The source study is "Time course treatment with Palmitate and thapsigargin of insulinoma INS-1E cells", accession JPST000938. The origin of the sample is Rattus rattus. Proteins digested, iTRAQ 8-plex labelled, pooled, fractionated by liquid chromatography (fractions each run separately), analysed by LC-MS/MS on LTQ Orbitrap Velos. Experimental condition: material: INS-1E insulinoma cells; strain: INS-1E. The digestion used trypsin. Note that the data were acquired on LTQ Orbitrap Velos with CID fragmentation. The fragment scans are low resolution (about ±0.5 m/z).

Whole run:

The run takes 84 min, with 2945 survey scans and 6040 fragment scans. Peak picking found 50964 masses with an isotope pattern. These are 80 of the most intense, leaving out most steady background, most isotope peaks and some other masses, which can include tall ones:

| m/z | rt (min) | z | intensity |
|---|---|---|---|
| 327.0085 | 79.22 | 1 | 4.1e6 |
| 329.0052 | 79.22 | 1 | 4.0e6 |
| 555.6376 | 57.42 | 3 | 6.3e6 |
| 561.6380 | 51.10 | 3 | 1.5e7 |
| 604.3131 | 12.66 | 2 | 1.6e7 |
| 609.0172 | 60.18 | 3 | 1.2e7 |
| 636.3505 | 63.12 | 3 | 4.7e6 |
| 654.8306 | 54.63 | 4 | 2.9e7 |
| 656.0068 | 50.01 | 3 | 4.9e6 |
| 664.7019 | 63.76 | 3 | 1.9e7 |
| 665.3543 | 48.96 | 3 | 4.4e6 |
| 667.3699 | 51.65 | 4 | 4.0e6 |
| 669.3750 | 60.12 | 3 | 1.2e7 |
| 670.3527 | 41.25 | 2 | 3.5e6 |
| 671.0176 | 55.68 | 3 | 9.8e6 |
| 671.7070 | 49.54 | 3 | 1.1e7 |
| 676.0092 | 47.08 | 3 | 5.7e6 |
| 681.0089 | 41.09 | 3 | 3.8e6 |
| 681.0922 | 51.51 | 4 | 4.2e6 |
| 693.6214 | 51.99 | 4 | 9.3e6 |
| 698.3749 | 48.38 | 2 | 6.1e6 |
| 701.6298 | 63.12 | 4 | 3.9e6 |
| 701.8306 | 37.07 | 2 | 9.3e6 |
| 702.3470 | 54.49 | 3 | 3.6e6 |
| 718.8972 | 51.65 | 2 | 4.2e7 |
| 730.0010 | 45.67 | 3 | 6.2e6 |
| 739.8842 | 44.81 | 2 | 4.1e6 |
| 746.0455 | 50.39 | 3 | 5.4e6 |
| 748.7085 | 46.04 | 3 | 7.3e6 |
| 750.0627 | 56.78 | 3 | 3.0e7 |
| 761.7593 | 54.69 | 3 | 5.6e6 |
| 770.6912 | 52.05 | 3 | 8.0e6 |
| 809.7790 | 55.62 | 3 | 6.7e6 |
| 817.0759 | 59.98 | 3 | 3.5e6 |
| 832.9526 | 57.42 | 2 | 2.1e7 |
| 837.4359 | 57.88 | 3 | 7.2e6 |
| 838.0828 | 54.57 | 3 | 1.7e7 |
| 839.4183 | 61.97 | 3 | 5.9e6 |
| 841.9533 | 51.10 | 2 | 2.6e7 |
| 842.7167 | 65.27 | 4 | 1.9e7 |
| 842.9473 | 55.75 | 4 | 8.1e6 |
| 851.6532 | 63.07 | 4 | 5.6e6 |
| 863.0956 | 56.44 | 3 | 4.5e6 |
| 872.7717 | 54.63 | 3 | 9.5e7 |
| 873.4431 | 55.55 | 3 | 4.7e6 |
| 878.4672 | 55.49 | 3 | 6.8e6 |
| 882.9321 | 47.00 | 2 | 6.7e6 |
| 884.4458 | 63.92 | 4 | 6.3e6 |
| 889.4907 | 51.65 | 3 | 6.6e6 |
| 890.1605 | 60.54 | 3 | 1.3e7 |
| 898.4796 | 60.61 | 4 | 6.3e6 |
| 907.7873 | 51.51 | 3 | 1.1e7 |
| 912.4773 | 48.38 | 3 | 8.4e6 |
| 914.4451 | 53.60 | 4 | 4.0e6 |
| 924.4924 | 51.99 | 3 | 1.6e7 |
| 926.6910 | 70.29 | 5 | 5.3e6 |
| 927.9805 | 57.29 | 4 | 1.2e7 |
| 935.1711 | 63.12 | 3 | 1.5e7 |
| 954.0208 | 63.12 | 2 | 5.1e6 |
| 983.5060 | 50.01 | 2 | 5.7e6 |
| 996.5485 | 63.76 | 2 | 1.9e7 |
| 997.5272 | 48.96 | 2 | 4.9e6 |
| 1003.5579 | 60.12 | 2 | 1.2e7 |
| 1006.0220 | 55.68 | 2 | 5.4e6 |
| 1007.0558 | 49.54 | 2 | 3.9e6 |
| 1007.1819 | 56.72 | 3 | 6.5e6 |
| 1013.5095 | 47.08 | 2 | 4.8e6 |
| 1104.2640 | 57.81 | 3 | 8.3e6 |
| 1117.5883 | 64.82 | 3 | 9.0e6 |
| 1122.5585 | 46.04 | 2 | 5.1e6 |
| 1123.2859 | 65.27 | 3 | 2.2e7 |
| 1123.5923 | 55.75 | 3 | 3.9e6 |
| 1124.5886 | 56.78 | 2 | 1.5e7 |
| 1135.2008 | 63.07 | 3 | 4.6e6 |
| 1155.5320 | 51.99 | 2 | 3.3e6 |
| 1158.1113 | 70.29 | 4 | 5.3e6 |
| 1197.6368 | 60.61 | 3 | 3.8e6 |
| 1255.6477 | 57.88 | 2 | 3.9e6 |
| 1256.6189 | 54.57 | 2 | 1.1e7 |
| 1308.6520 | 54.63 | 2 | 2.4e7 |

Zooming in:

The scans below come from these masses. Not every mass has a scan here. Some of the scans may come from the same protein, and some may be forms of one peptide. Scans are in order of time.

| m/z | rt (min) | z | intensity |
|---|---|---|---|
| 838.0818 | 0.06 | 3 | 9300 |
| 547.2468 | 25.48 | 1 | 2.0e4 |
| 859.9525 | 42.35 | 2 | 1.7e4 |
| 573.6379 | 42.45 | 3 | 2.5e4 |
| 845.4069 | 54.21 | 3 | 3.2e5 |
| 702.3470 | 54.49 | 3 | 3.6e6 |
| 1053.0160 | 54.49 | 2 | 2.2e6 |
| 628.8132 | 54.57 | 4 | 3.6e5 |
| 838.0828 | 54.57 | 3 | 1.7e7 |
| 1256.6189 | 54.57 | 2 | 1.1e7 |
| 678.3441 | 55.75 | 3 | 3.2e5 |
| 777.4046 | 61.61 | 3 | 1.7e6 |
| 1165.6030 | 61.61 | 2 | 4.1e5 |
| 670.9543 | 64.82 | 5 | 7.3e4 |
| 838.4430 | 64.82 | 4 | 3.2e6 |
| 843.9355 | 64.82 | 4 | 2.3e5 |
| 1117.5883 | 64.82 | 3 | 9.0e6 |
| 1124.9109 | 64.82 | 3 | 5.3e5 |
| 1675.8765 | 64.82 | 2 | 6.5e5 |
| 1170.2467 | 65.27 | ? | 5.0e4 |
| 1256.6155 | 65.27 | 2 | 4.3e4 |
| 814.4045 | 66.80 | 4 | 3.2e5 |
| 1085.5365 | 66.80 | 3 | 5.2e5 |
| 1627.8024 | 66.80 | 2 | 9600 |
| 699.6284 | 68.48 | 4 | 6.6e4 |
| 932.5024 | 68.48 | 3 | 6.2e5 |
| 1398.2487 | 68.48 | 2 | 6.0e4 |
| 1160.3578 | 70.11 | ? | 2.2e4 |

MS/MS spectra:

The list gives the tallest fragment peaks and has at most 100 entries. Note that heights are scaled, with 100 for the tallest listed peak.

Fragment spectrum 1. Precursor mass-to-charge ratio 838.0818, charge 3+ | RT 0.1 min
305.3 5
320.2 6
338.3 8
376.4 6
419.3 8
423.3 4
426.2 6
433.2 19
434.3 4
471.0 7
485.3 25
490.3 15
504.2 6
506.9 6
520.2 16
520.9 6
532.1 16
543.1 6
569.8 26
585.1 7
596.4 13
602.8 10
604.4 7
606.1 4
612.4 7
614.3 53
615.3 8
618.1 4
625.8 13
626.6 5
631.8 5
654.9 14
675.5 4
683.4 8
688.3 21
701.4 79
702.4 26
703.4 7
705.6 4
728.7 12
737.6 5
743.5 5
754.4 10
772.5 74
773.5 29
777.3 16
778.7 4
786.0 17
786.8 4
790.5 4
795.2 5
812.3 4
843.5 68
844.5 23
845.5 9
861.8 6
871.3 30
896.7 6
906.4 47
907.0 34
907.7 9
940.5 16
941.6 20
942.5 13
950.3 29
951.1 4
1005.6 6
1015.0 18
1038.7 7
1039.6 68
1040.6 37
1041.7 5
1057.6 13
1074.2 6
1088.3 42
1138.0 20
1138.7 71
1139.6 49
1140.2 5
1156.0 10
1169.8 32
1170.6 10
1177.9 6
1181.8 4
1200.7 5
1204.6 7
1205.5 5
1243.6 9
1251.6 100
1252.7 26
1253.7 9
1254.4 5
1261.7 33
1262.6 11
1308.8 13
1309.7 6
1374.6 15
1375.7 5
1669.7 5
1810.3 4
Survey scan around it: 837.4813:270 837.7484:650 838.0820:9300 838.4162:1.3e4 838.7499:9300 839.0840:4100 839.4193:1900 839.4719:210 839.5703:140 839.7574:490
Peak assignments: 338.3 [y2 +YR], 485.3 [y3 +F], 614.3 [y4 +E], 701.4 [y5 +S], 772.5 [y6 +A], 843.5 [y7 +A], 942.5 [y8 +V], 1057.6 [y9 +D], 1204.6 [y10 +M(ox)], 602.8 [y10^2], 1261.7 [y11 +G], 1374.6 [y12 +I], 688.3 [y12^2], 737.6 [y13^2 +V], 376.4 [b1 +(itraq8)-A], 433.2 [b2 +G], 596.4 [b3 +Y], 812.3 [b5 +TD], 940.5 [b6 +Q], 1039.6 [b7 +V], 1138.7 [b8 +V], 1251.6 [b9 +I], 1308.8 [b10 +G], 654.9 [b10^2], 786.0 [b12^2 +M(ox)D], 871.3 [b14^2 +VA], 906.4 [b15^2 +A], 1015.0 [b17^2 +SE], 1088.3 [b18^2 +F], 1169.8 [b19^2 +Y], 320.2 [y2-H2O], 683.4 [y5-H2O], 754.4 [y6-H2O], 1243.6 [y11-H2O], 1005.6 [b17-H2O^2], 950.3 [b16^2 or y17-H2O^2], 434.3 [b2 isotope], 615.3 [y4 isotope], 702.4 [y5 isotope], 773.5 [y6 isotope], 844.5 [y7 isotope], 1139.6 [b8 isotope], 1205.5 [y10 isotope], 1252.7 [b9 isotope], 1262.6 [y11 isotope], 1309.7 [b10 isotope], 1375.7 [y12 isotope]
Possible identities:
1. (itraq8)-AGYTDQVVIGM(ox)DVAASEFYR (prob. 99%)
Protein: Alpha-enolase (Eno1, P04764, Rattus norvegicus)

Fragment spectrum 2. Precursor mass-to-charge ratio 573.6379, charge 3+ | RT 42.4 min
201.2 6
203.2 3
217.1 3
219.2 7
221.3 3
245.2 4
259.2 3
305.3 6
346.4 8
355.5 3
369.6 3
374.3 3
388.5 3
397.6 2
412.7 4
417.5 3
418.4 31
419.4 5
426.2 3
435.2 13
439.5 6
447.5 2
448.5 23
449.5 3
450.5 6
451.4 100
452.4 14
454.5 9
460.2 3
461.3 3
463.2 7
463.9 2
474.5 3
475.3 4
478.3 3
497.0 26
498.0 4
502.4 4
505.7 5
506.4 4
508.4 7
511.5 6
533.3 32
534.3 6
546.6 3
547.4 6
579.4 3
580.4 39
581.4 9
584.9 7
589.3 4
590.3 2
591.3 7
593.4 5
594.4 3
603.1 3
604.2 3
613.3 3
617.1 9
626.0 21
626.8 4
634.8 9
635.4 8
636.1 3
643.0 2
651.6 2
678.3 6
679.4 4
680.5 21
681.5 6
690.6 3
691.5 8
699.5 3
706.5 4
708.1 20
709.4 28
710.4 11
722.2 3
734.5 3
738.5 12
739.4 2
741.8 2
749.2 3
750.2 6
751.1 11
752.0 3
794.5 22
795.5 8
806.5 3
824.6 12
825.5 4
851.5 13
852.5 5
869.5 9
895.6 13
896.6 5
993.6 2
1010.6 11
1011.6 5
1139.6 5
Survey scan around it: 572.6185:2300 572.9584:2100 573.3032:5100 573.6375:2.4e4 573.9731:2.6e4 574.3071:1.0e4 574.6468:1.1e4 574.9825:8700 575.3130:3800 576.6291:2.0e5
Peak assignments: 451.4 [y1 +K(itraq8)], 580.4 [y2 +E], 709.4 [y3 +E], 824.6 [y4 +D], 418.4 [b1 +(itraq8)-L], 533.3 [b2 +D], 680.5 [b3 +F], 794.5 [b4 +N], 895.6 [b5 +T], 448.5 [b5^2], 1010.6 [b6 +D], 1139.6 [b7 +E], 634.8 [b8^2 +E], 691.5 [y3-H2O], 454.5 [y5-H2O^2], 497.0 [b6-H2O^2], 626.0 [b8-H2O^2], 419.4 [b1 isotope], 452.4 [y1 isotope], 534.3 [b2 isotope], 581.4 [y2 isotope], 681.5 [b3 isotope], 710.4 [y3 isotope], 795.5 [b4 isotope], 825.5 [y4 isotope], 896.6 [b5 isotope], 1011.6 [b6 isotope]
Possible identities:
1. (itraq8)-LDFNTDEEK(itraq8) (prob. 99%)
Protein: Exosome RNA helicase MTR4 (Mtrex, A0A8I5ZXU0, Rattus norvegicus)

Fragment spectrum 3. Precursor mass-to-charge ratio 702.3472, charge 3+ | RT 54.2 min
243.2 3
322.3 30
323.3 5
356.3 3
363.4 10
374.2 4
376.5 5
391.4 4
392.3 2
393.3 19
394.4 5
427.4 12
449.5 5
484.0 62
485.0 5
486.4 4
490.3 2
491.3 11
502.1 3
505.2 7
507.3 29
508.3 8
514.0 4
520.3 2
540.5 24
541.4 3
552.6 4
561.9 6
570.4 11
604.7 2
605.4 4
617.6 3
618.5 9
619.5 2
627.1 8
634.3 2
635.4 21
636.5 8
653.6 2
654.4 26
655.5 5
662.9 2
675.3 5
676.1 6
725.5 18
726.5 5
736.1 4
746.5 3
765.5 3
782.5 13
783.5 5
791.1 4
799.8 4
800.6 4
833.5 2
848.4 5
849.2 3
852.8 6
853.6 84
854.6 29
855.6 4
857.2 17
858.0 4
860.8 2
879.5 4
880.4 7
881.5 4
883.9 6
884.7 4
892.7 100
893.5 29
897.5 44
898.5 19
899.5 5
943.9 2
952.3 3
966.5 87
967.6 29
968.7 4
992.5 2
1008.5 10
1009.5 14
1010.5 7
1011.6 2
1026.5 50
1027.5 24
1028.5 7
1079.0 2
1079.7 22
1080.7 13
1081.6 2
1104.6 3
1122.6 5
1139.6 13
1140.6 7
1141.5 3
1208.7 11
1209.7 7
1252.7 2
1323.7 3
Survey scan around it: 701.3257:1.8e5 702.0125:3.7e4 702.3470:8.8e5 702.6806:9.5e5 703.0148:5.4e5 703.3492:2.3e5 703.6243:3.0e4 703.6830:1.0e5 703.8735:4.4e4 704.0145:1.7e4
Peak assignments: 322.3 [y2 +FR], 393.3 [y3 +A], 507.3 [y4 +N], 635.4 [y5 +Q], 782.5 [y6 +M(ox)], 897.5 [y7 +D], 449.5 [y7^2], 1026.5 [y8 +E], 514.0 [y8^2], 1139.6 [y9 +L], 570.4 [y9^2], 1252.7 [y10 +L], 627.1 [y10^2], 491.3 [b2 +(itraq8)-AD], 654.4 [b3 +Y], 725.5 [b4 +A], 363.4 [b4^2], 853.6 [b5 +Q], 427.4 [b5^2], 484.0 [b6^2 +L], 1079.7 [b7 +L], 540.5 [b7^2], 1208.7 [b8 +E], 1323.7 [b9 +D], 857.2 [b12^2 +M(ox)QN], 892.7 [b13^2 +A], 490.3 [y4-NH3], 1008.5 [y8-H2O], 1009.5 [y8-NH3], 394.4 [y3 isotope], 508.3 [y4 isotope], 655.5 [b3 isotope], 783.5 [y6 isotope], 854.6 [b5 isotope], 898.5 [y7 isotope], 1010.5 [y8-NH3 isotope], 1027.5 [y8 isotope], 1080.7 [b7 isotope], 1140.6 [y9 isotope], 1209.7 [b8 isotope]
Possible identities:
1. (itraq8)-ADYAQLLEDM(ox)QNAFR (prob. 99%)
Protein: V-type proton ATPase catalytic subunit A (Atp6v1a, A0A1W2Q641, Rattus norvegicus)

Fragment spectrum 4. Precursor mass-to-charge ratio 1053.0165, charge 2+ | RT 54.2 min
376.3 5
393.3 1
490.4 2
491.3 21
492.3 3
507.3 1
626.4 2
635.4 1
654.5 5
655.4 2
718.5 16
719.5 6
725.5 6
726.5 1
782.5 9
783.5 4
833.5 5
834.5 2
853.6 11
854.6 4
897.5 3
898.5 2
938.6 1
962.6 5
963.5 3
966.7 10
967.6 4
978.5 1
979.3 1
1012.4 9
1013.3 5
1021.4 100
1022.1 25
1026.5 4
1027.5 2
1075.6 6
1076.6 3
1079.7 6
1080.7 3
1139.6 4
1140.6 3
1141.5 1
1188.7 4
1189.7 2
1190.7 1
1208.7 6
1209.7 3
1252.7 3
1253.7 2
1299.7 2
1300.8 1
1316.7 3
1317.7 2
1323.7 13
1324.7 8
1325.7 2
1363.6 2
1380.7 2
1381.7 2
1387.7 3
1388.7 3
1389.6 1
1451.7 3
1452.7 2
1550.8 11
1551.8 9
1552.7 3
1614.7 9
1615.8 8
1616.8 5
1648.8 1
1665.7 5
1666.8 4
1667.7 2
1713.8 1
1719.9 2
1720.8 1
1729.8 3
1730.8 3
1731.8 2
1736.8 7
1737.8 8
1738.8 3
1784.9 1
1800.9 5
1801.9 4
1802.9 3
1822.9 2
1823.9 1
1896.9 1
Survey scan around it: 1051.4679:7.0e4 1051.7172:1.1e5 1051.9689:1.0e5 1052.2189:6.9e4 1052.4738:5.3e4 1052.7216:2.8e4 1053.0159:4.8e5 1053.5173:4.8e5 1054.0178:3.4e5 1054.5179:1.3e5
The same neutral mass as scan 3, at another charge and at about the same time. Shared peaks include that scan's b9, y4, y5, y6, y7, y8, y9 and y10.
Peak assignments: 507.3 [y4], 635.4 [y5 +Q], 782.5 [y6 +M(ox)], 897.5 [y7 +D], 1026.5 [y8 +E], 1139.6 [y9 +L], 1252.7 [y10 +L], 1380.7 [y11 +Q], 1451.7 [y12 +A], 1614.7 [y13 +Y], 1729.8 [y14 +D], 376.3 [b1 +(itraq8)-A], 491.3 [b2 +D], 654.5 [b3 +Y], 725.5 [b4 +A], 853.6 [b5 +Q], 966.7 [b6 +L], 1079.7 [b7 +L], 1208.7 [b8 +E], 1323.7 [b9 +D], 626.4 [a3], 492.3 [b2 isotope], 655.4 [b3 isotope], 726.5 [b4 isotope], 783.5 [y6 isotope], 854.6 [b5 isotope], 898.5 [y7 isotope], 967.6 [b6 isotope], 1027.5 [y8 isotope], 1080.7 [b7 isotope], 1140.6 [y9 isotope], 1209.7 [b8 isotope], 1253.7 [y10 isotope], 1324.7 [b9 isotope], 1381.7 [y11 isotope], 1615.8 [y13 isotope], 1730.8 [y14 isotope]
Possible identities:
1. (itraq8)-ADYAQLLEDM(ox)QNAFR (prob. 99%)
Protein: V-type proton ATPase catalytic subunit A (Atp6v1a, A0A1W2Q641, Rattus norvegicus)

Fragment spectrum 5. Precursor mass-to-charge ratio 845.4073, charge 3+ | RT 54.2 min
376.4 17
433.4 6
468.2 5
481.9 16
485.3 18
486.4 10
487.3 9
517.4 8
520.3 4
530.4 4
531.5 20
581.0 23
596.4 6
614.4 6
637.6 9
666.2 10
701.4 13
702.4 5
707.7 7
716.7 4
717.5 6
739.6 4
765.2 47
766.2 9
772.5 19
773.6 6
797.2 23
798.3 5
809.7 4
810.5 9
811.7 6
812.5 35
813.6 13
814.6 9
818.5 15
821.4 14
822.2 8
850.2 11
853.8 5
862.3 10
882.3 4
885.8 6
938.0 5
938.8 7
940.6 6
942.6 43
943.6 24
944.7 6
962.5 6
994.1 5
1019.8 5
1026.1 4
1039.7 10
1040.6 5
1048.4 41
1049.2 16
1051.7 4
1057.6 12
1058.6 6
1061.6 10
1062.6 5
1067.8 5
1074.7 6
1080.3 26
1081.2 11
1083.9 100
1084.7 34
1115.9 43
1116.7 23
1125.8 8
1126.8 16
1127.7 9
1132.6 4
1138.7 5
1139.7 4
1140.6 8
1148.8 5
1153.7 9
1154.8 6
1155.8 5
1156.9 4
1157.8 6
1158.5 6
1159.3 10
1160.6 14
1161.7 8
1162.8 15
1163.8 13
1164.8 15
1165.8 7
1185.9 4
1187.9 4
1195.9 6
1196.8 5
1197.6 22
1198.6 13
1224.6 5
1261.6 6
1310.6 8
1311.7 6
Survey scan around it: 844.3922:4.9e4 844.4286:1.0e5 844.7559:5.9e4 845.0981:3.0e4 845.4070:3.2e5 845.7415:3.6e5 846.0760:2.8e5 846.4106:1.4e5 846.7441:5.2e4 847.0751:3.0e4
Peak assignments: no ion series assigned
Possible identities: unknown

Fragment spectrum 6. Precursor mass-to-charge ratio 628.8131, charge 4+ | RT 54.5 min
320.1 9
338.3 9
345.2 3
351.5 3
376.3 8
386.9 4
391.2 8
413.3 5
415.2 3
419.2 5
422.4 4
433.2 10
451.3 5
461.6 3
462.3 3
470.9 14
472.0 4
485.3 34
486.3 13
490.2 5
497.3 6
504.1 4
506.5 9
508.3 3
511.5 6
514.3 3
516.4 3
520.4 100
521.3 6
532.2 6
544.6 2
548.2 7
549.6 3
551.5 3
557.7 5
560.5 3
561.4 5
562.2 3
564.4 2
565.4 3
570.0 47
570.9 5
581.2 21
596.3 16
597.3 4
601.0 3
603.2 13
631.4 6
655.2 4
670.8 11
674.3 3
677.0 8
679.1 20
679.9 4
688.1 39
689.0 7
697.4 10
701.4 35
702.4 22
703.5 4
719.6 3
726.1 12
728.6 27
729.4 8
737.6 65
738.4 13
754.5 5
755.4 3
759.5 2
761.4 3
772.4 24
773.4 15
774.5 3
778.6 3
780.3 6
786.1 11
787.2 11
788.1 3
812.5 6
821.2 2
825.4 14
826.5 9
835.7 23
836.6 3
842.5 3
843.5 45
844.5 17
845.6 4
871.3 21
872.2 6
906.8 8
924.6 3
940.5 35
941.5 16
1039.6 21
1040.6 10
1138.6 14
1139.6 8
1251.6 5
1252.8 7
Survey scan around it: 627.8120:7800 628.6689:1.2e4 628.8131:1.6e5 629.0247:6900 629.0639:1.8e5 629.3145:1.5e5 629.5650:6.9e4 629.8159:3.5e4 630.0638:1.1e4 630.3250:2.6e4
Same neutral mass as scan 1, at another charge, but 54 min later. Recurring here: that scan's y2, y3, y5, y6, y7, y10^2, y12^2 and y13^2.
Peak assignments: 338.3 [y2 +YR], 485.3 [y3 +F], 701.4 [y5 +SE], 772.4 [y6 +A], 843.5 [y7 +A], 603.2 [y10^2 +M(ox)DV], 631.4 [y11^2 +G], 688.1 [y12^2 +I], 737.6 [y13^2 +V], 376.3 [b1 +(itraq8)-A], 433.2 [b2 +G], 596.3 [b3 +Y], 697.4 [b4 +T], 812.5 [b5 +D], 940.5 [b6 +Q], 470.9 [b6^2], 1039.6 [b7 +V], 520.4 [b7^2], 1138.6 [b8 +V], 570.0 [b8^2], 1251.6 [b9 +I], 786.1 [b12^2 +GM(ox)D], 835.7 [b13^2 +V], 871.3 [b14^2 +A], 320.1 [y2-H2O], 825.4 [y7-H2O], 679.1 [y12-H2O^2], 728.6 [b11^2 or y13-H2O^2], 486.3 [y3 isotope], 773.4 [y6 isotope], 826.5 [y7-H2O isotope], 844.5 [y7 isotope], 941.5 [b6 isotope], 1139.6 [b8 isotope]
Possible identities:
1. (itraq8)-AGYTDQVVIGM(ox)DVAASEFYR (prob. 99%)
Protein: Alpha-enolase (Eno1, P04764, Rattus norvegicus)

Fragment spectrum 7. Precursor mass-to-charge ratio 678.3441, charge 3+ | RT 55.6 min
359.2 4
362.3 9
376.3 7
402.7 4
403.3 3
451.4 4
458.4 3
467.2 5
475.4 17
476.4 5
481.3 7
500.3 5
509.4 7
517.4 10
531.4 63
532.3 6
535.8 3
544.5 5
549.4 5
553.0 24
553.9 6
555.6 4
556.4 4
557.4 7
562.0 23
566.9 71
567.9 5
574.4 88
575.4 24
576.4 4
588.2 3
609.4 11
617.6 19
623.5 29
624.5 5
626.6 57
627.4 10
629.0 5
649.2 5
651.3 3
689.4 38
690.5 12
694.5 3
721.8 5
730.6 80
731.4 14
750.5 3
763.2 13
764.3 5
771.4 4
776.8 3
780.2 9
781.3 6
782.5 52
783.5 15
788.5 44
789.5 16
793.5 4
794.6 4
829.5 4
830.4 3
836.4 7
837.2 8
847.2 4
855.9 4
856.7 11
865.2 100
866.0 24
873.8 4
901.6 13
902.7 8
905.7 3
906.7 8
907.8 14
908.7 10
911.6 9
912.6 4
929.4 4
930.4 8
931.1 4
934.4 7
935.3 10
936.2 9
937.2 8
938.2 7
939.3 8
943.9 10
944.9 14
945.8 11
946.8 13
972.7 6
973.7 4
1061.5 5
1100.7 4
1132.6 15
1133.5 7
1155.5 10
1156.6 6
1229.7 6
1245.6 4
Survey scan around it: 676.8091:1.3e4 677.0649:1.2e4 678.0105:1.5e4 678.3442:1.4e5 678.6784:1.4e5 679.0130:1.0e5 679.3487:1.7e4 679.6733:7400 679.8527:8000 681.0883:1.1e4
Peak assignments: 376.3 [y3 +SNR], 475.4 [y4 +V], 574.4 [y5 +V], 689.4 [y6 +D], 788.5 [y7 +V], 901.6 [y8 +I], 451.4 [y8^2], 972.7 [y9 +A], 1100.7 [y10 +Q], 626.6 [y11^2 +E(na)], 763.2 [y14^2 +GTD], 362.3 [b1 +(itraq8)-G], 509.4 [b2 +F], 782.5 [b5 +GTD], 1061.5 [b7 +E(na)Q], 531.4 [b7^2], 1132.6 [b8 +A], 566.9 [b8^2], 1245.6 [b9 +I], 623.5 [b9^2], 730.6 [b11^2 +VD], 780.2 [b12^2 +V], 829.5 [b13^2 +V], 930.4 [b15^2 +SN], 557.4 [y5-NH3], 476.4 [y4 isotope], 575.4 [y5 isotope], 690.5 [y6 isotope], 783.5 [b5 isotope], 789.5 [y7 isotope], 902.7 [y8 isotope], 973.7 [y9 isotope], 1133.5 [b8 isotope]
Possible identities:
1. (itraq8)-GFGTDEQAIVDVVSNR with a sodium ion in place of a proton (+21.982 Da) (unlocalised) (prob. 90%)
Protein: Annexin (Anxa7, F7F6D1, Rattus norvegicus)

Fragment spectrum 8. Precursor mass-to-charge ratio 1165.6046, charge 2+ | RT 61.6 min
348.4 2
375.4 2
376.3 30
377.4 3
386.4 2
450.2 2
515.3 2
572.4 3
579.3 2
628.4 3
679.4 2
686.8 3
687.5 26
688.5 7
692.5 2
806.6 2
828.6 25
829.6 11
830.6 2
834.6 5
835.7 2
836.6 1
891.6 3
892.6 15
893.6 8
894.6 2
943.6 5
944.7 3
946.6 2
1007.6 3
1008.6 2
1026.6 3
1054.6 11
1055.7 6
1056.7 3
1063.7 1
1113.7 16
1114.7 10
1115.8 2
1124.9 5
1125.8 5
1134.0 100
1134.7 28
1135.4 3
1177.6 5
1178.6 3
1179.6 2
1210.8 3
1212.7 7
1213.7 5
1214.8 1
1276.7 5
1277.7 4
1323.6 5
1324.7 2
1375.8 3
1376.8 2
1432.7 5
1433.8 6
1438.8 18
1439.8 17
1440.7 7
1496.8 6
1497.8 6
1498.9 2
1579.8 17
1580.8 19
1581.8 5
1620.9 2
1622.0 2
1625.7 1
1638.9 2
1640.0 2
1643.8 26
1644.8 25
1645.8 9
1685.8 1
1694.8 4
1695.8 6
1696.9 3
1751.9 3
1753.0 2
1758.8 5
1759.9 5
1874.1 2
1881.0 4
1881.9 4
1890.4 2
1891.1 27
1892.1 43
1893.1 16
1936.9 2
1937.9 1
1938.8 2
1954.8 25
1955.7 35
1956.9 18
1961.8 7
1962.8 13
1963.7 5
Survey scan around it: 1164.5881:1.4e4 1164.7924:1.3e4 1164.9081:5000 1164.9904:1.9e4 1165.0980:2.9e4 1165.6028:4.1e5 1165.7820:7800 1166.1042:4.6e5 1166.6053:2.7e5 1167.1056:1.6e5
Peak assignments: 450.2 [y3 +QM(ox)R], 579.3 [y4 +E], 692.5 [y5 +L], 892.6 [y7 +SI], 1007.6 [y8 +D], 1177.6 [y10 +GI], 1276.7 [y11 +V], 1439.8 [y12 +Y], 1496.8 [y13 +G], 1643.8 [y14 +F], 1758.8 [y15 +D], 376.3 [b1 +(itraq8)-A], 572.4 [b3 +PV], 687.5 [b4 +D], 834.6 [b5 +F], 891.6 [b6 +G], 1054.6 [b7 +Y], 1210.8 [b9 +VG], 1438.8 [b11 +ID], 1638.9 [b13 +SI], 1751.9 [b14 +L], 1881.0 [b15 +E], 1936.9 [y17-H2O], 1620.9 [b13-H2O], 348.4 [a1], 1026.6 [a7], 377.4 [b1 isotope], 688.5 [b4 isotope], 835.7 [b5 isotope], 893.6 [y7 isotope], 1008.6 [y8 isotope], 1055.7 [b7 isotope], 1178.6 [y10 isotope], 1277.7 [y11 isotope], 1440.7 [y12 isotope], 1622.0 [b13-H2O isotope], 1640.0 [b13 isotope], 1644.8 [y14 isotope], 1753.0 [b14 isotope], 1759.9 [y15 isotope], 1881.9 [b15 isotope], 1937.9 [y17-H2O isotope]
Possible identities:
1. (itraq8)-APVDFGYVGIDSILEQM(ox)R (prob. 99%)
Protein: Septin-9 (Septin9, Q9QZR6, Rattus norvegicus)

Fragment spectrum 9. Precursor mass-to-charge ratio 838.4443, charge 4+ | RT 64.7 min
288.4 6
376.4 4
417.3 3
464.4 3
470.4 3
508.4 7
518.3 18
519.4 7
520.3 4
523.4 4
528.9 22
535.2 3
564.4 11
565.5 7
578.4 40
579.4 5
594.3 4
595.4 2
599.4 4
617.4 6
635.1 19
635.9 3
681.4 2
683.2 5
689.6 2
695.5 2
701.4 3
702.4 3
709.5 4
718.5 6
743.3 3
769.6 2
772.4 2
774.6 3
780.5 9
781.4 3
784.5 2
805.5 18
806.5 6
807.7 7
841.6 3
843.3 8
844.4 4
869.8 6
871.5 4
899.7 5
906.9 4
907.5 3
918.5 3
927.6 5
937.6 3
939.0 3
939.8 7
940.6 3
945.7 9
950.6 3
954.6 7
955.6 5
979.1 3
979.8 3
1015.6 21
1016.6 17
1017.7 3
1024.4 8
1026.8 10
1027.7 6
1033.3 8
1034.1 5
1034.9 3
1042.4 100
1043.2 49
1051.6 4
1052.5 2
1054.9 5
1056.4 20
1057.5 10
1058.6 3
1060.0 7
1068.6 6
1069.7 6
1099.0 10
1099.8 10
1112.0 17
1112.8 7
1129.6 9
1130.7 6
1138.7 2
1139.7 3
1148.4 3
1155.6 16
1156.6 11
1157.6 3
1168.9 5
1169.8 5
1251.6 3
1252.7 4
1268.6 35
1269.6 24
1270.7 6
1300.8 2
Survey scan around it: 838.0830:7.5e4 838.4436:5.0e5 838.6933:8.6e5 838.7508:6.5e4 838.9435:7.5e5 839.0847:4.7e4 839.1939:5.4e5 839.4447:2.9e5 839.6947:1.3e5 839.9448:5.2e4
Peak assignments: 417.3 [y3 +ELR], 518.3 [y4 +T], 617.4 [y5 +V], 805.5 [y7 +ST], 918.5 [y8 +I], 1015.6 [y9 +P], 1129.6 [y10 +N], 843.3 [y16^2], 1042.4 [y20^2], 1099.0 [y21^2 +I], 523.4 [b2 +(itraq8)-AF], 594.3 [b3 +A], 780.5 [b5 +DA], 1056.4 [b7 +M(ox)E], 528.9 [b7^2], 1155.6 [b8 +V], 578.4 [b8^2], 1268.6 [b9 +I], 635.1 [b9^2], 1026.8 [b17^2], 1112.0 [b19^2 +GL], 599.4 [y5-H2O], 701.4 [y6-NH3], 519.4 [y4 isotope], 781.4 [b5 isotope], 806.5 [y7 isotope], 1016.6 [y9 isotope], 1057.5 [b7 isotope], 1130.7 [y10 isotope], 1156.6 [b8 isotope], 1269.6 [b9 isotope]
Possible identities:
1. (itraq8)-AFADAM(ox)EVIPSTLAENAGLNPISTVTELR (prob. 99%)
Protein: T-complex protein 1 subunit delta (Cct4, Q7TPB1, Rattus norvegicus)

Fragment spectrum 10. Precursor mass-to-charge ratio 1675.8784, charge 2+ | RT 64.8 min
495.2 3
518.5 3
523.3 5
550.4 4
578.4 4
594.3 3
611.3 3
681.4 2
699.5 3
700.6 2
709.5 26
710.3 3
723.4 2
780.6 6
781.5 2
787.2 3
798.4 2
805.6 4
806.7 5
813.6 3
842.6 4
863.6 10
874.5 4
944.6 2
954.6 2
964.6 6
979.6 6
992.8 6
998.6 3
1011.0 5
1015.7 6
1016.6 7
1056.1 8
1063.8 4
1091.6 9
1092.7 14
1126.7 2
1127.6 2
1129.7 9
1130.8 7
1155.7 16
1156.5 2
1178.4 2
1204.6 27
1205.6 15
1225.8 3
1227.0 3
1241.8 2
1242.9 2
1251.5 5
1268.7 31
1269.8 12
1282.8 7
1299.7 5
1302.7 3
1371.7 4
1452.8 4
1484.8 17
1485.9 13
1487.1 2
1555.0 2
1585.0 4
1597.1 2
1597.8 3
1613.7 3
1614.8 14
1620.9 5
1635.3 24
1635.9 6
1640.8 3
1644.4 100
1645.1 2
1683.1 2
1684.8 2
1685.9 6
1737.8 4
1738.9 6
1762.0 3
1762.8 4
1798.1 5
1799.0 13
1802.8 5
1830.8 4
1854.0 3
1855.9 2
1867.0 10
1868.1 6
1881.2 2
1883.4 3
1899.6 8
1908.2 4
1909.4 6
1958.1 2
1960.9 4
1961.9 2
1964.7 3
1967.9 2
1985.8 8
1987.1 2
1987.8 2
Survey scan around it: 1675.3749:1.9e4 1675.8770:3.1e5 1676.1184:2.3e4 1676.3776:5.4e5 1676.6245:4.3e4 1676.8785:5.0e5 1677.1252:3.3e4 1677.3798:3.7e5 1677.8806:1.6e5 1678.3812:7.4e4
Same neutral mass as scan 9, at another charge and at about the same time. Shared peaks include that scan's b3, b5, b8, b9, y4, y7, y9 and y10.
Peak assignments: 518.5 [y4], 805.6 [y7 +STV], 1015.7 [y9 +PI], 1129.7 [y10 +N], 1299.7 [y12 +GL], 1484.8 [y14 +NA], 1798.1 [y17 +LAE], 523.3 [b2 +(itraq8)-AF], 594.3 [b3 +A], 709.5 [b4 +D], 780.6 [b5 +A], 1155.7 [b8 +M(ox)EV], 1268.7 [b9 +I], 1452.8 [b11 +PS], 1737.8 [b14 +TLA], 1867.0 [b15 +E], 998.6 [y9-NH3], 1225.8 [y11-NH3], 1282.8 [y12-NH3], 1881.2 [y18-H2O], 495.2 [a2], 681.4 [a4], 1127.6 [a8], 710.3 [b4 isotope], 781.5 [b5 isotope], 1130.8 [y10 isotope], 1269.8 [b9 isotope], 1485.9 [y14 isotope], 1868.1 [b15 isotope]
Possible identities:
1. (itraq8)-AFADAM(ox)EVIPSTLAENAGLNPISTVTELR (prob. 99%)
Protein: T-complex protein 1 subunit delta (Cct4, Q7TPB1, Rattus norvegicus)

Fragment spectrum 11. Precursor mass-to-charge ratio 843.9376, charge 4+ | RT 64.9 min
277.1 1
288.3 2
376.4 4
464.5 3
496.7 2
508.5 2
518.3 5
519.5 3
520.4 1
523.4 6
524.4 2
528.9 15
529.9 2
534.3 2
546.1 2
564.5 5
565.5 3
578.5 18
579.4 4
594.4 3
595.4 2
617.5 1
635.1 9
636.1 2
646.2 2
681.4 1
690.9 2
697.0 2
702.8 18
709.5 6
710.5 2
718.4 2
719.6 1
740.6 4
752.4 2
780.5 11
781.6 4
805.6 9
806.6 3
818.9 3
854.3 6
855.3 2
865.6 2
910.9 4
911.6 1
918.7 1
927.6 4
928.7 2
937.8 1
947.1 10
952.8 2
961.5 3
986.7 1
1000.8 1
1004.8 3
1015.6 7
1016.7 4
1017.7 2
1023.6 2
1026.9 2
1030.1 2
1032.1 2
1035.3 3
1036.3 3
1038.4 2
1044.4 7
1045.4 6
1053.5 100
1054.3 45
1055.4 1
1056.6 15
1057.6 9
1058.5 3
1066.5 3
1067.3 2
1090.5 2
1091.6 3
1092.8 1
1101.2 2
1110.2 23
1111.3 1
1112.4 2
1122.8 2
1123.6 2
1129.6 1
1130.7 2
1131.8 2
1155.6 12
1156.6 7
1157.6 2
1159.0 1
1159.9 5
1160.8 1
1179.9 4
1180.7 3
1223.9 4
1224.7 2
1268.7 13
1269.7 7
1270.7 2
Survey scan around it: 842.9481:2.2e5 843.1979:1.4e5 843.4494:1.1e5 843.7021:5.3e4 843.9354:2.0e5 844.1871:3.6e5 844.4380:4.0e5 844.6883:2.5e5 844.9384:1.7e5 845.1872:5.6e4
Against scan 9, this peptide measures about 21.97 Da heavier. Recurring here: scan 9's b7^2, b8, b8^2, b9, b9^2, y4, y7 and y9. Shifted by that mass, divided by the ion's charge: scan 9's y20^2 to 1053.5.
Peak assignments: 518.3 [y4], 805.6 [y7 +STV], 1015.6 [y9 +PI], 1004.8 [y19^2], 1053.5 [y20^2 +P], 1223.9 [y23^2 +EVI], 376.4 [b1 +(itraq8)-A], 523.4 [b2 +F], 594.4 [b3 +A], 709.5 [b4 +D], 780.5 [b5 +A], 927.6 [b6 +M(ox)], 1056.6 [b7 +E], 528.9 [b7^2], 1155.6 [b8 +V], 578.5 [b8^2], 1268.7 [b9 +I], 635.1 [b9^2], 524.4 [b2 isotope], 710.5 [b4 isotope], 781.6 [b5 isotope], 806.6 [y7 isotope], 928.7 [b6 isotope], 1016.7 [y9 isotope], 1057.6 [b7 isotope], 1156.6 [b8 isotope], 1269.7 [b9 isotope]
Possible identities:
1. (itraq8)-AFADAM(ox)EVIPSTLAENAGLNPISTVTELR + a sodium ion in place of a proton (+21.982 Da) (site open) (prob. 90%)
Protein: T-complex protein 1 subunit delta (Cct4, Q7TPB1, Rattus norvegicus)

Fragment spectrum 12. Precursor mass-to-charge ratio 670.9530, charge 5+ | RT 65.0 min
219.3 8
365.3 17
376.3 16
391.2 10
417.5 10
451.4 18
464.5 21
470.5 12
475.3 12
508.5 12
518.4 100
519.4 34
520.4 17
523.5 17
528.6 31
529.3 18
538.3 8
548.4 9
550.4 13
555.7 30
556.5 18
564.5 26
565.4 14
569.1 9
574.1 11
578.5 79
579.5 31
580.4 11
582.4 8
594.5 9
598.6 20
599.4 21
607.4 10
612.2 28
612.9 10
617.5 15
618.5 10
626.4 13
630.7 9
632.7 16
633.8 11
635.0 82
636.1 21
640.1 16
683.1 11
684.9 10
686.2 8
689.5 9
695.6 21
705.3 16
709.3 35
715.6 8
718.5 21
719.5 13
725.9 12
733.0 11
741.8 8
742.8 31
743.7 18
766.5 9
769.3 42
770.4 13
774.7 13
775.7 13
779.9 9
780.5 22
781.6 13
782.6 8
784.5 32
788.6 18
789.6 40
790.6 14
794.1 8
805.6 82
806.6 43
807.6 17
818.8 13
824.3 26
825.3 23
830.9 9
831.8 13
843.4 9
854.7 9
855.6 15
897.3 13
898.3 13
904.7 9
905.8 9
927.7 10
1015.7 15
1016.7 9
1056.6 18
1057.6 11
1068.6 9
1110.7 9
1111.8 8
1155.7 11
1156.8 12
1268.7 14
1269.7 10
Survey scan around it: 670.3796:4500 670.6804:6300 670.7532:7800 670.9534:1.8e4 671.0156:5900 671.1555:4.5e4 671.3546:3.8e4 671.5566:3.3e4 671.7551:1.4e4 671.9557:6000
The same neutral mass as scan 10, at another charge and at about the same time. Shared peaks include scan 10's b2, b4, b5, b8, b9, y4, y7 and y9.
Peak assignments: 518.4 [y4], 617.5 [y5 +V], 718.5 [y6 +T], 805.6 [y7 +S], 1015.7 [y9 +PI], 742.8 [y14^2], 376.3 [b1 +(itraq8)-A], 523.5 [b2 +F], 709.3 [b4 +AD], 780.5 [b5 +A], 1056.6 [b7 +M(ox)E], 1155.7 [b8 +V], 578.5 [b8^2], 1268.7 [b9 +I], 635.0 [b9^2], 599.4 [y5-H2O], 519.4 [y4 isotope], 781.6 [b5 isotope], 806.6 [y7 isotope], 1016.7 [y9 isotope], 1057.6 [b7 isotope], 1269.7 [b9 isotope]
Possible identities:
1. (itraq8)-AFADAM(ox)EVIPSTLAENAGLNPISTVTELR (prob. 99%)
Protein: T-complex protein 1 subunit delta (Cct4, Q7TPB1, Rattus norvegicus)

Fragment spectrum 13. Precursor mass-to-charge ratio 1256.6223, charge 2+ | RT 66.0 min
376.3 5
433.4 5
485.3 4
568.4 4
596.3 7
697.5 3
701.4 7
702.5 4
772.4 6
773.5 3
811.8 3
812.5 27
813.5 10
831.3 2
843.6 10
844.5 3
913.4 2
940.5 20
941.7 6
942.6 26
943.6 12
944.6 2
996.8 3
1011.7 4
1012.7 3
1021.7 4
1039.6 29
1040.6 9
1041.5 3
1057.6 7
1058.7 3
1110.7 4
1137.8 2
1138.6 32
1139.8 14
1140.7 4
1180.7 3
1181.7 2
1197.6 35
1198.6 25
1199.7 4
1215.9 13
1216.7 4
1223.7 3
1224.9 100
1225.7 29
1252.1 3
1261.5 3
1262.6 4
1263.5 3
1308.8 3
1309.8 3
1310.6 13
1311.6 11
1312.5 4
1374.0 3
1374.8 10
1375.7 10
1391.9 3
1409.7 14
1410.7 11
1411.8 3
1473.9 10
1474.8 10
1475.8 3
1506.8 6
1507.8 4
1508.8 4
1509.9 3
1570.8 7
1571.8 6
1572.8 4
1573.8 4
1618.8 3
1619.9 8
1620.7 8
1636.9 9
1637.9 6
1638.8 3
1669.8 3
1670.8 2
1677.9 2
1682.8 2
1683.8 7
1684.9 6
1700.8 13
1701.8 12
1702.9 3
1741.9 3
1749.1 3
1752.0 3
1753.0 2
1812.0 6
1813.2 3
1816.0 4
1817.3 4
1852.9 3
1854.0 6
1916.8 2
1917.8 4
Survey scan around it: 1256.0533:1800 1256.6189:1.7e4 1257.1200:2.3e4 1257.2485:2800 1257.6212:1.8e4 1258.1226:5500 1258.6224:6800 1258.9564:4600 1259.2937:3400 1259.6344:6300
Same neutral mass as scan 1, at another charge, but 66 min later. The peaks in common include scan 1's b10, y3, y5, y6, y7, y8, y9 and y12.
Peak assignments: 485.3 [y3 +FYR], 701.4 [y5 +SE], 772.4 [y6 +A], 843.6 [y7 +A], 942.6 [y8 +V], 1057.6 [y9 +D], 1374.8 [y12 +IGM(ox)], 1473.9 [y13 +V], 1700.8 [y15 +QV], 1816.0 [y16 +D], 1916.8 [y17 +T], 376.3 [b1 +(itraq8)-A], 433.4 [b2 +G], 697.5 [b4 +YT], 812.5 [b5 +D], 940.5 [b6 +Q], 1039.6 [b7 +V], 1138.6 [b8 +V], 1308.8 [b10 +IG], 1570.8 [b12 +M(ox)D], 1812.0 [b15 +VAA], 1682.8 [y15-H2O], 1683.8 [y15-NH3], 1021.7 [b7-H2O], 568.4 [a3], 1011.7 [a7], 1110.7 [a8], 1223.7 [a9], 702.5 [y5 isotope], 773.5 [y6 isotope], 813.5 [b5 isotope], 844.5 [y7 isotope], 941.7 [b6 isotope], 943.6 [y8 isotope], 1040.6 [b7 isotope], 1058.7 [y9 isotope], 1139.8 [b8 isotope], 1375.7 [y12 isotope], 1474.8 [y13 isotope], 1571.8 [b12 isotope], 1684.9 [y15-NH3 isotope], 1701.8 [y15 isotope]
Possible identities:
1. (itraq8)-AGYTDQVVIGM(ox)DVAASEFYR (prob. 99%)
Protein: Alpha-enolase (Eno1, P04764, Rattus norvegicus)

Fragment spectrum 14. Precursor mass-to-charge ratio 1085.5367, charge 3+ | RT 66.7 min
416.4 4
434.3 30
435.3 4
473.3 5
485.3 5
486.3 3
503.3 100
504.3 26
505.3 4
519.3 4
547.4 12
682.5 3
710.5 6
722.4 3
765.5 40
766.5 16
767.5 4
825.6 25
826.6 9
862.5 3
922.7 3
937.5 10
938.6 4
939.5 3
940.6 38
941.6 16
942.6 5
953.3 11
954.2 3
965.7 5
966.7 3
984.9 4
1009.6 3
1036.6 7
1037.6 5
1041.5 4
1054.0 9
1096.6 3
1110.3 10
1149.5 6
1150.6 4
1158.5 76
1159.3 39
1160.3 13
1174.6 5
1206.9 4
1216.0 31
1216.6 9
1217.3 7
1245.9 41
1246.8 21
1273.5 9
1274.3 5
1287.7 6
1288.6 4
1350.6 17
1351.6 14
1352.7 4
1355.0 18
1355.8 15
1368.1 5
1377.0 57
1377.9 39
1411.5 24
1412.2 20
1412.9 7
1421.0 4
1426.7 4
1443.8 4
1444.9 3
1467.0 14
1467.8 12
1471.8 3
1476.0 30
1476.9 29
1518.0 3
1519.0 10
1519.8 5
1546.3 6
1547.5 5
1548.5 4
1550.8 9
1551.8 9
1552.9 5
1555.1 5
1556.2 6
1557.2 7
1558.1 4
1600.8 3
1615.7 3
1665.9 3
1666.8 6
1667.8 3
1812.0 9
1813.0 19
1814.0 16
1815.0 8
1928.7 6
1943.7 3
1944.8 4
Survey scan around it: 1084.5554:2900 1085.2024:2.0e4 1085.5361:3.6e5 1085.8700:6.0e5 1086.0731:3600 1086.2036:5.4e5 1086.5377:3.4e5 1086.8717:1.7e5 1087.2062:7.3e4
Peak assignments: 416.4 [y4], 503.3 [y5 +S], 765.5 [y7 +FD], 937.5 [y9 +GD], 1036.6 [y10 +V], 1615.7 [y14], 1812.0 [y16 +PV], 1158.5 [y20^2], 1216.0 [y21^2 +D], 1273.5 [y22^2 +D], 1355.0 [y23^2 +Y], 434.3 [b1 +(itraq8)-E], 547.4 [b2 +I], 710.5 [b3 +Y], 825.6 [b4 +D], 940.6 [b5 +D], 1174.6 [b7 +SF], 1287.7 [b8 +I], 1443.8 [b9 +R], 722.4 [b9^2], 1054.0 [b14^2], 1110.3 [b15^2 +I], 1245.9 [b18^2 +VGD], 1377.0 [b20^2 +FD], 485.3 [y5-H2O], 1009.6 [b6-H2O], 682.5 [a3], 1411.5 [y24^2 or b21-H2O^2], 435.3 [b1 isotope], 504.3 [y5 isotope], 766.5 [y7 isotope], 826.6 [b4 isotope], 938.6 [y9 isotope], 941.6 [b5 isotope], 1037.6 [y10 isotope], 1288.6 [b8 isotope], 1444.9 [b9 isotope]
Possible identities:
1. (itraq8)-EIYDDSFIRPVTFW(diox)IVGDFDSPSGR (prob. 90%)
Protein: UDP-glucose:glycoprotein glucosyltransferase 1 (Uggt1, Q9JLA3, Rattus norvegicus)

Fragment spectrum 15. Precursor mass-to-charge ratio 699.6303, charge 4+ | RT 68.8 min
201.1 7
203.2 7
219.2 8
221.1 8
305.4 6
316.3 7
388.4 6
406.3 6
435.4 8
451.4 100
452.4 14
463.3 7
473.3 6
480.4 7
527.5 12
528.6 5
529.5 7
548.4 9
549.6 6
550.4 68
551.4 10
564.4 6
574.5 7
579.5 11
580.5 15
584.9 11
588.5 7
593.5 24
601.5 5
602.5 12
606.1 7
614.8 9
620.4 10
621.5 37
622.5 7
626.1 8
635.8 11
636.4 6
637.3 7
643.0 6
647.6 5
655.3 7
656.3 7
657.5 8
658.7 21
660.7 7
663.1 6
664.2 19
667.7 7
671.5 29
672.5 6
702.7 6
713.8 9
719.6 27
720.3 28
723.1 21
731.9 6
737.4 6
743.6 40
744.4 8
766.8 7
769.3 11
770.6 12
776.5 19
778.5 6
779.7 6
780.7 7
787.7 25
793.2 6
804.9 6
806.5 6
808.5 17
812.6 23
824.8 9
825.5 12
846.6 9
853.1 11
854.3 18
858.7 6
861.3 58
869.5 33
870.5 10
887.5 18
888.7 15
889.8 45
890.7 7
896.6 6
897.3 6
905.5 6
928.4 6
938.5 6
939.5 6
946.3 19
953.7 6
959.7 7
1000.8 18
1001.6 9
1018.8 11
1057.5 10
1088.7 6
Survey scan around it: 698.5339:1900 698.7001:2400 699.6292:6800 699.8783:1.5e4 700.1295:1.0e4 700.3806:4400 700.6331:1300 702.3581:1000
Peak assignments: 451.4 [y1 +K(itraq8)], 550.4 [y2 +V], 621.5 [y3 +A], 527.5 [y4^2 +K(itraq8)], 723.1 [y7^2 +EFD], 787.7 [y8^2 +E], 889.8 [y10^2 +GF], 593.5 [y10^3], 946.3 [y11^2 +L], 664.2 [y12^3 +V], 769.3 [y15^3 +EVS], 620.4 [b5], 806.5 [b7 +VS], 905.5 [b8 +V], 887.5 [b8-H2O], 861.3 [y9^2 or y17^3], 452.4 [y1 isotope], 551.4 [y2 isotope], 622.5 [y3 isotope]
Possible identities:
1. (ac)-ATFEEVSVLGFEEFDK(itraq8)AVK(itraq8) (prob. 99%)
Protein: Thioredoxin domain-containing protein 17 (Txndc17, B0K010, Rattus norvegicus)

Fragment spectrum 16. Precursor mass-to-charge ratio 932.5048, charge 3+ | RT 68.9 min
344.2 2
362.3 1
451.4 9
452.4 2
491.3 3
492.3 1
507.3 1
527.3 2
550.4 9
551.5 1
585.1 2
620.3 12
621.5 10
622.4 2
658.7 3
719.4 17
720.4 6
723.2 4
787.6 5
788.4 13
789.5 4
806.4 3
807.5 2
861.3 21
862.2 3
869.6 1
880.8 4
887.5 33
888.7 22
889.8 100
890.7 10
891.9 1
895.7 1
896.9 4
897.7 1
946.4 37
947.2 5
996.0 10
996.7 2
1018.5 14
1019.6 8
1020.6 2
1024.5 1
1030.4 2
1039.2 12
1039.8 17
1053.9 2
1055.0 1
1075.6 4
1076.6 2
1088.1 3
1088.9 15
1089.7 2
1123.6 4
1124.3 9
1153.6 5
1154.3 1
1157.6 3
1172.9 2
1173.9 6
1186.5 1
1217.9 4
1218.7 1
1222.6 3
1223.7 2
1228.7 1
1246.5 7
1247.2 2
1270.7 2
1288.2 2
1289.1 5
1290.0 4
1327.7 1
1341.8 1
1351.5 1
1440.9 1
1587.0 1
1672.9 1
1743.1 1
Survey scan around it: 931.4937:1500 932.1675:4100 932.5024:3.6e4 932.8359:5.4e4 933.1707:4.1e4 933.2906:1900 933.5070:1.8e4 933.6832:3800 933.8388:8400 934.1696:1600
The same neutral mass as scan 15, in a different charge state and at about the same time. The peaks in common include that scan's b7, y1, y2, y3, y7^2, y8^2, y10^2 and y11^2.
Peak assignments: 451.4 [y1 +K(itraq8)], 550.4 [y2 +V], 621.5 [y3 +A], 723.2 [y7^2], 787.6 [y8^2 +E], 889.8 [y10^2 +GF], 946.4 [y11^2 +L], 996.0 [y12^2 +V], 1039.2 [y13^2 +S], 1088.9 [y14^2 +V], 1217.9 [y16^2 +EE], 362.3 [b3 +(ac)-ATF], 491.3 [b4 +E], 620.3 [b5 +E], 719.4 [b6 +V], 806.4 [b7 +S], 1018.5 [b9 +VL], 1075.6 [b10 +G], 1222.6 [b11 +F], 1088.1 [b16^2], 1123.6 [b17^2 +A], 788.4 [b7-H2O], 887.5 [b8-H2O], 861.3 [y9^2 or y17^3], 452.4 [y1 isotope], 492.3 [b4 isotope], 551.5 [y2 isotope], 622.4 [y3 isotope], 720.4 [b6 isotope], 789.5 [b7-H2O isotope], 807.5 [b7 isotope], 888.7 [b8-H2O isotope], 1019.6 [b9 isotope], 1076.6 [b10 isotope], 1223.7 [b11 isotope]
Possible identities:
1. (ac)-ATFEEVSVLGFEEFDK(itraq8)AVK(itraq8) (prob. 99%)
Protein: Thioredoxin domain-containing protein 17 (Txndc17, B0K010, Rattus norvegicus)

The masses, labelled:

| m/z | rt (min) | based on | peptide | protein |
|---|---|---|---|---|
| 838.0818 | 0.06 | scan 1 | (itraq8)-AGYTDQVVIGM(ox)DVAASEFYR | Eno1 |
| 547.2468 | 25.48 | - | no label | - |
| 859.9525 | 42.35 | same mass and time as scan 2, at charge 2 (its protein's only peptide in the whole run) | (itraq8)-LDFNTDEEK(itraq8) | Mtrex (rests on one peptide) |
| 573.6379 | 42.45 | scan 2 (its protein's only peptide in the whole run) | (itraq8)-LDFNTDEEK(itraq8) | Mtrex (rests on one peptide) |
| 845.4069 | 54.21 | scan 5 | no label | - |
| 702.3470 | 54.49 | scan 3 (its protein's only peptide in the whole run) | (itraq8)-ADYAQLLEDM(ox)QNAFR | Atp6v1a (rests on one peptide) |
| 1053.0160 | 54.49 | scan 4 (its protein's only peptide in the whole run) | (itraq8)-ADYAQLLEDM(ox)QNAFR | Atp6v1a (rests on one peptide) |
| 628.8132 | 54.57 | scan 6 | (itraq8)-AGYTDQVVIGM(ox)DVAASEFYR | Eno1 |
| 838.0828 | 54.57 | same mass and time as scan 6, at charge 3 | (itraq8)-AGYTDQVVIGM(ox)DVAASEFYR | Eno1 |
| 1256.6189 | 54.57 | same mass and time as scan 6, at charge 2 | (itraq8)-AGYTDQVVIGM(ox)DVAASEFYR | Eno1 |
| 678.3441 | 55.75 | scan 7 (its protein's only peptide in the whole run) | (itraq8)-GFGTDEQAIVDVVSNR and a sodium ion in place of a proton (+21.982 Da), position not fixed by the fragments | Anxa7 (rests on one peptide) |
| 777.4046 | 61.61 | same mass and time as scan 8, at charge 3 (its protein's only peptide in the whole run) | (itraq8)-APVDFGYVGIDSILEQM(ox)R | Septin9 (rests on one peptide) |
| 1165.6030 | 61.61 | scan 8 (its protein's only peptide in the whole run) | (itraq8)-APVDFGYVGIDSILEQM(ox)R | Septin9 (rests on one peptide) |
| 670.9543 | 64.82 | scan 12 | (itraq8)-AFADAM(ox)EVIPSTLAENAGLNPISTVTELR | Cct4 |
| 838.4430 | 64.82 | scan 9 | (itraq8)-AFADAM(ox)EVIPSTLAENAGLNPISTVTELR | Cct4 |
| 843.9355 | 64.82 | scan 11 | (itraq8)-AFADAM(ox)EVIPSTLAENAGLNPISTVTELR with a sodium ion in place of a proton (+21.982 Da) (unlocalised) | Cct4 |
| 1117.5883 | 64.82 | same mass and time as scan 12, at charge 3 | (itraq8)-AFADAM(ox)EVIPSTLAENAGLNPISTVTELR | Cct4 |
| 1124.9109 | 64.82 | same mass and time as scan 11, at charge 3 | (itraq8)-AFADAM(ox)EVIPSTLAENAGLNPISTVTELR, carrying a sodium ion in place of a proton (+21.982 Da) at an undetermined site | Cct4 |
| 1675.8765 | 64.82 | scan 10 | (itraq8)-AFADAM(ox)EVIPSTLAENAGLNPISTVTELR | Cct4 |
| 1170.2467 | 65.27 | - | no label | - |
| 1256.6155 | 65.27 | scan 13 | (itraq8)-AGYTDQVVIGM(ox)DVAASEFYR | Eno1 |
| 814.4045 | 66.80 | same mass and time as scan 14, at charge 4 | (itraq8)-EIYDDSFIRPVTFW(diox)IVGDFDSPSGR | Uggt1 |
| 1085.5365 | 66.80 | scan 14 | (itraq8)-EIYDDSFIRPVTFW(diox)IVGDFDSPSGR | Uggt1 |
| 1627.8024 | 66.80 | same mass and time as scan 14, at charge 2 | (itraq8)-EIYDDSFIRPVTFW(diox)IVGDFDSPSGR | Uggt1 |
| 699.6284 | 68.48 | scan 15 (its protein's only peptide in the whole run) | (ac)-ATFEEVSVLGFEEFDK(itraq8)AVK(itraq8) | Txndc17 (rests on one peptide) |
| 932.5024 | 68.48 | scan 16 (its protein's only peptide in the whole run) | (ac)-ATFEEVSVLGFEEFDK(itraq8)AVK(itraq8) | Txndc17 (rests on one peptide) |
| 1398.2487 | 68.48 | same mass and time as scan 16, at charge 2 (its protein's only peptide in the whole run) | (ac)-ATFEEVSVLGFEEFDK(itraq8)AVK(itraq8) | Txndc17 (rests on one peptide) |
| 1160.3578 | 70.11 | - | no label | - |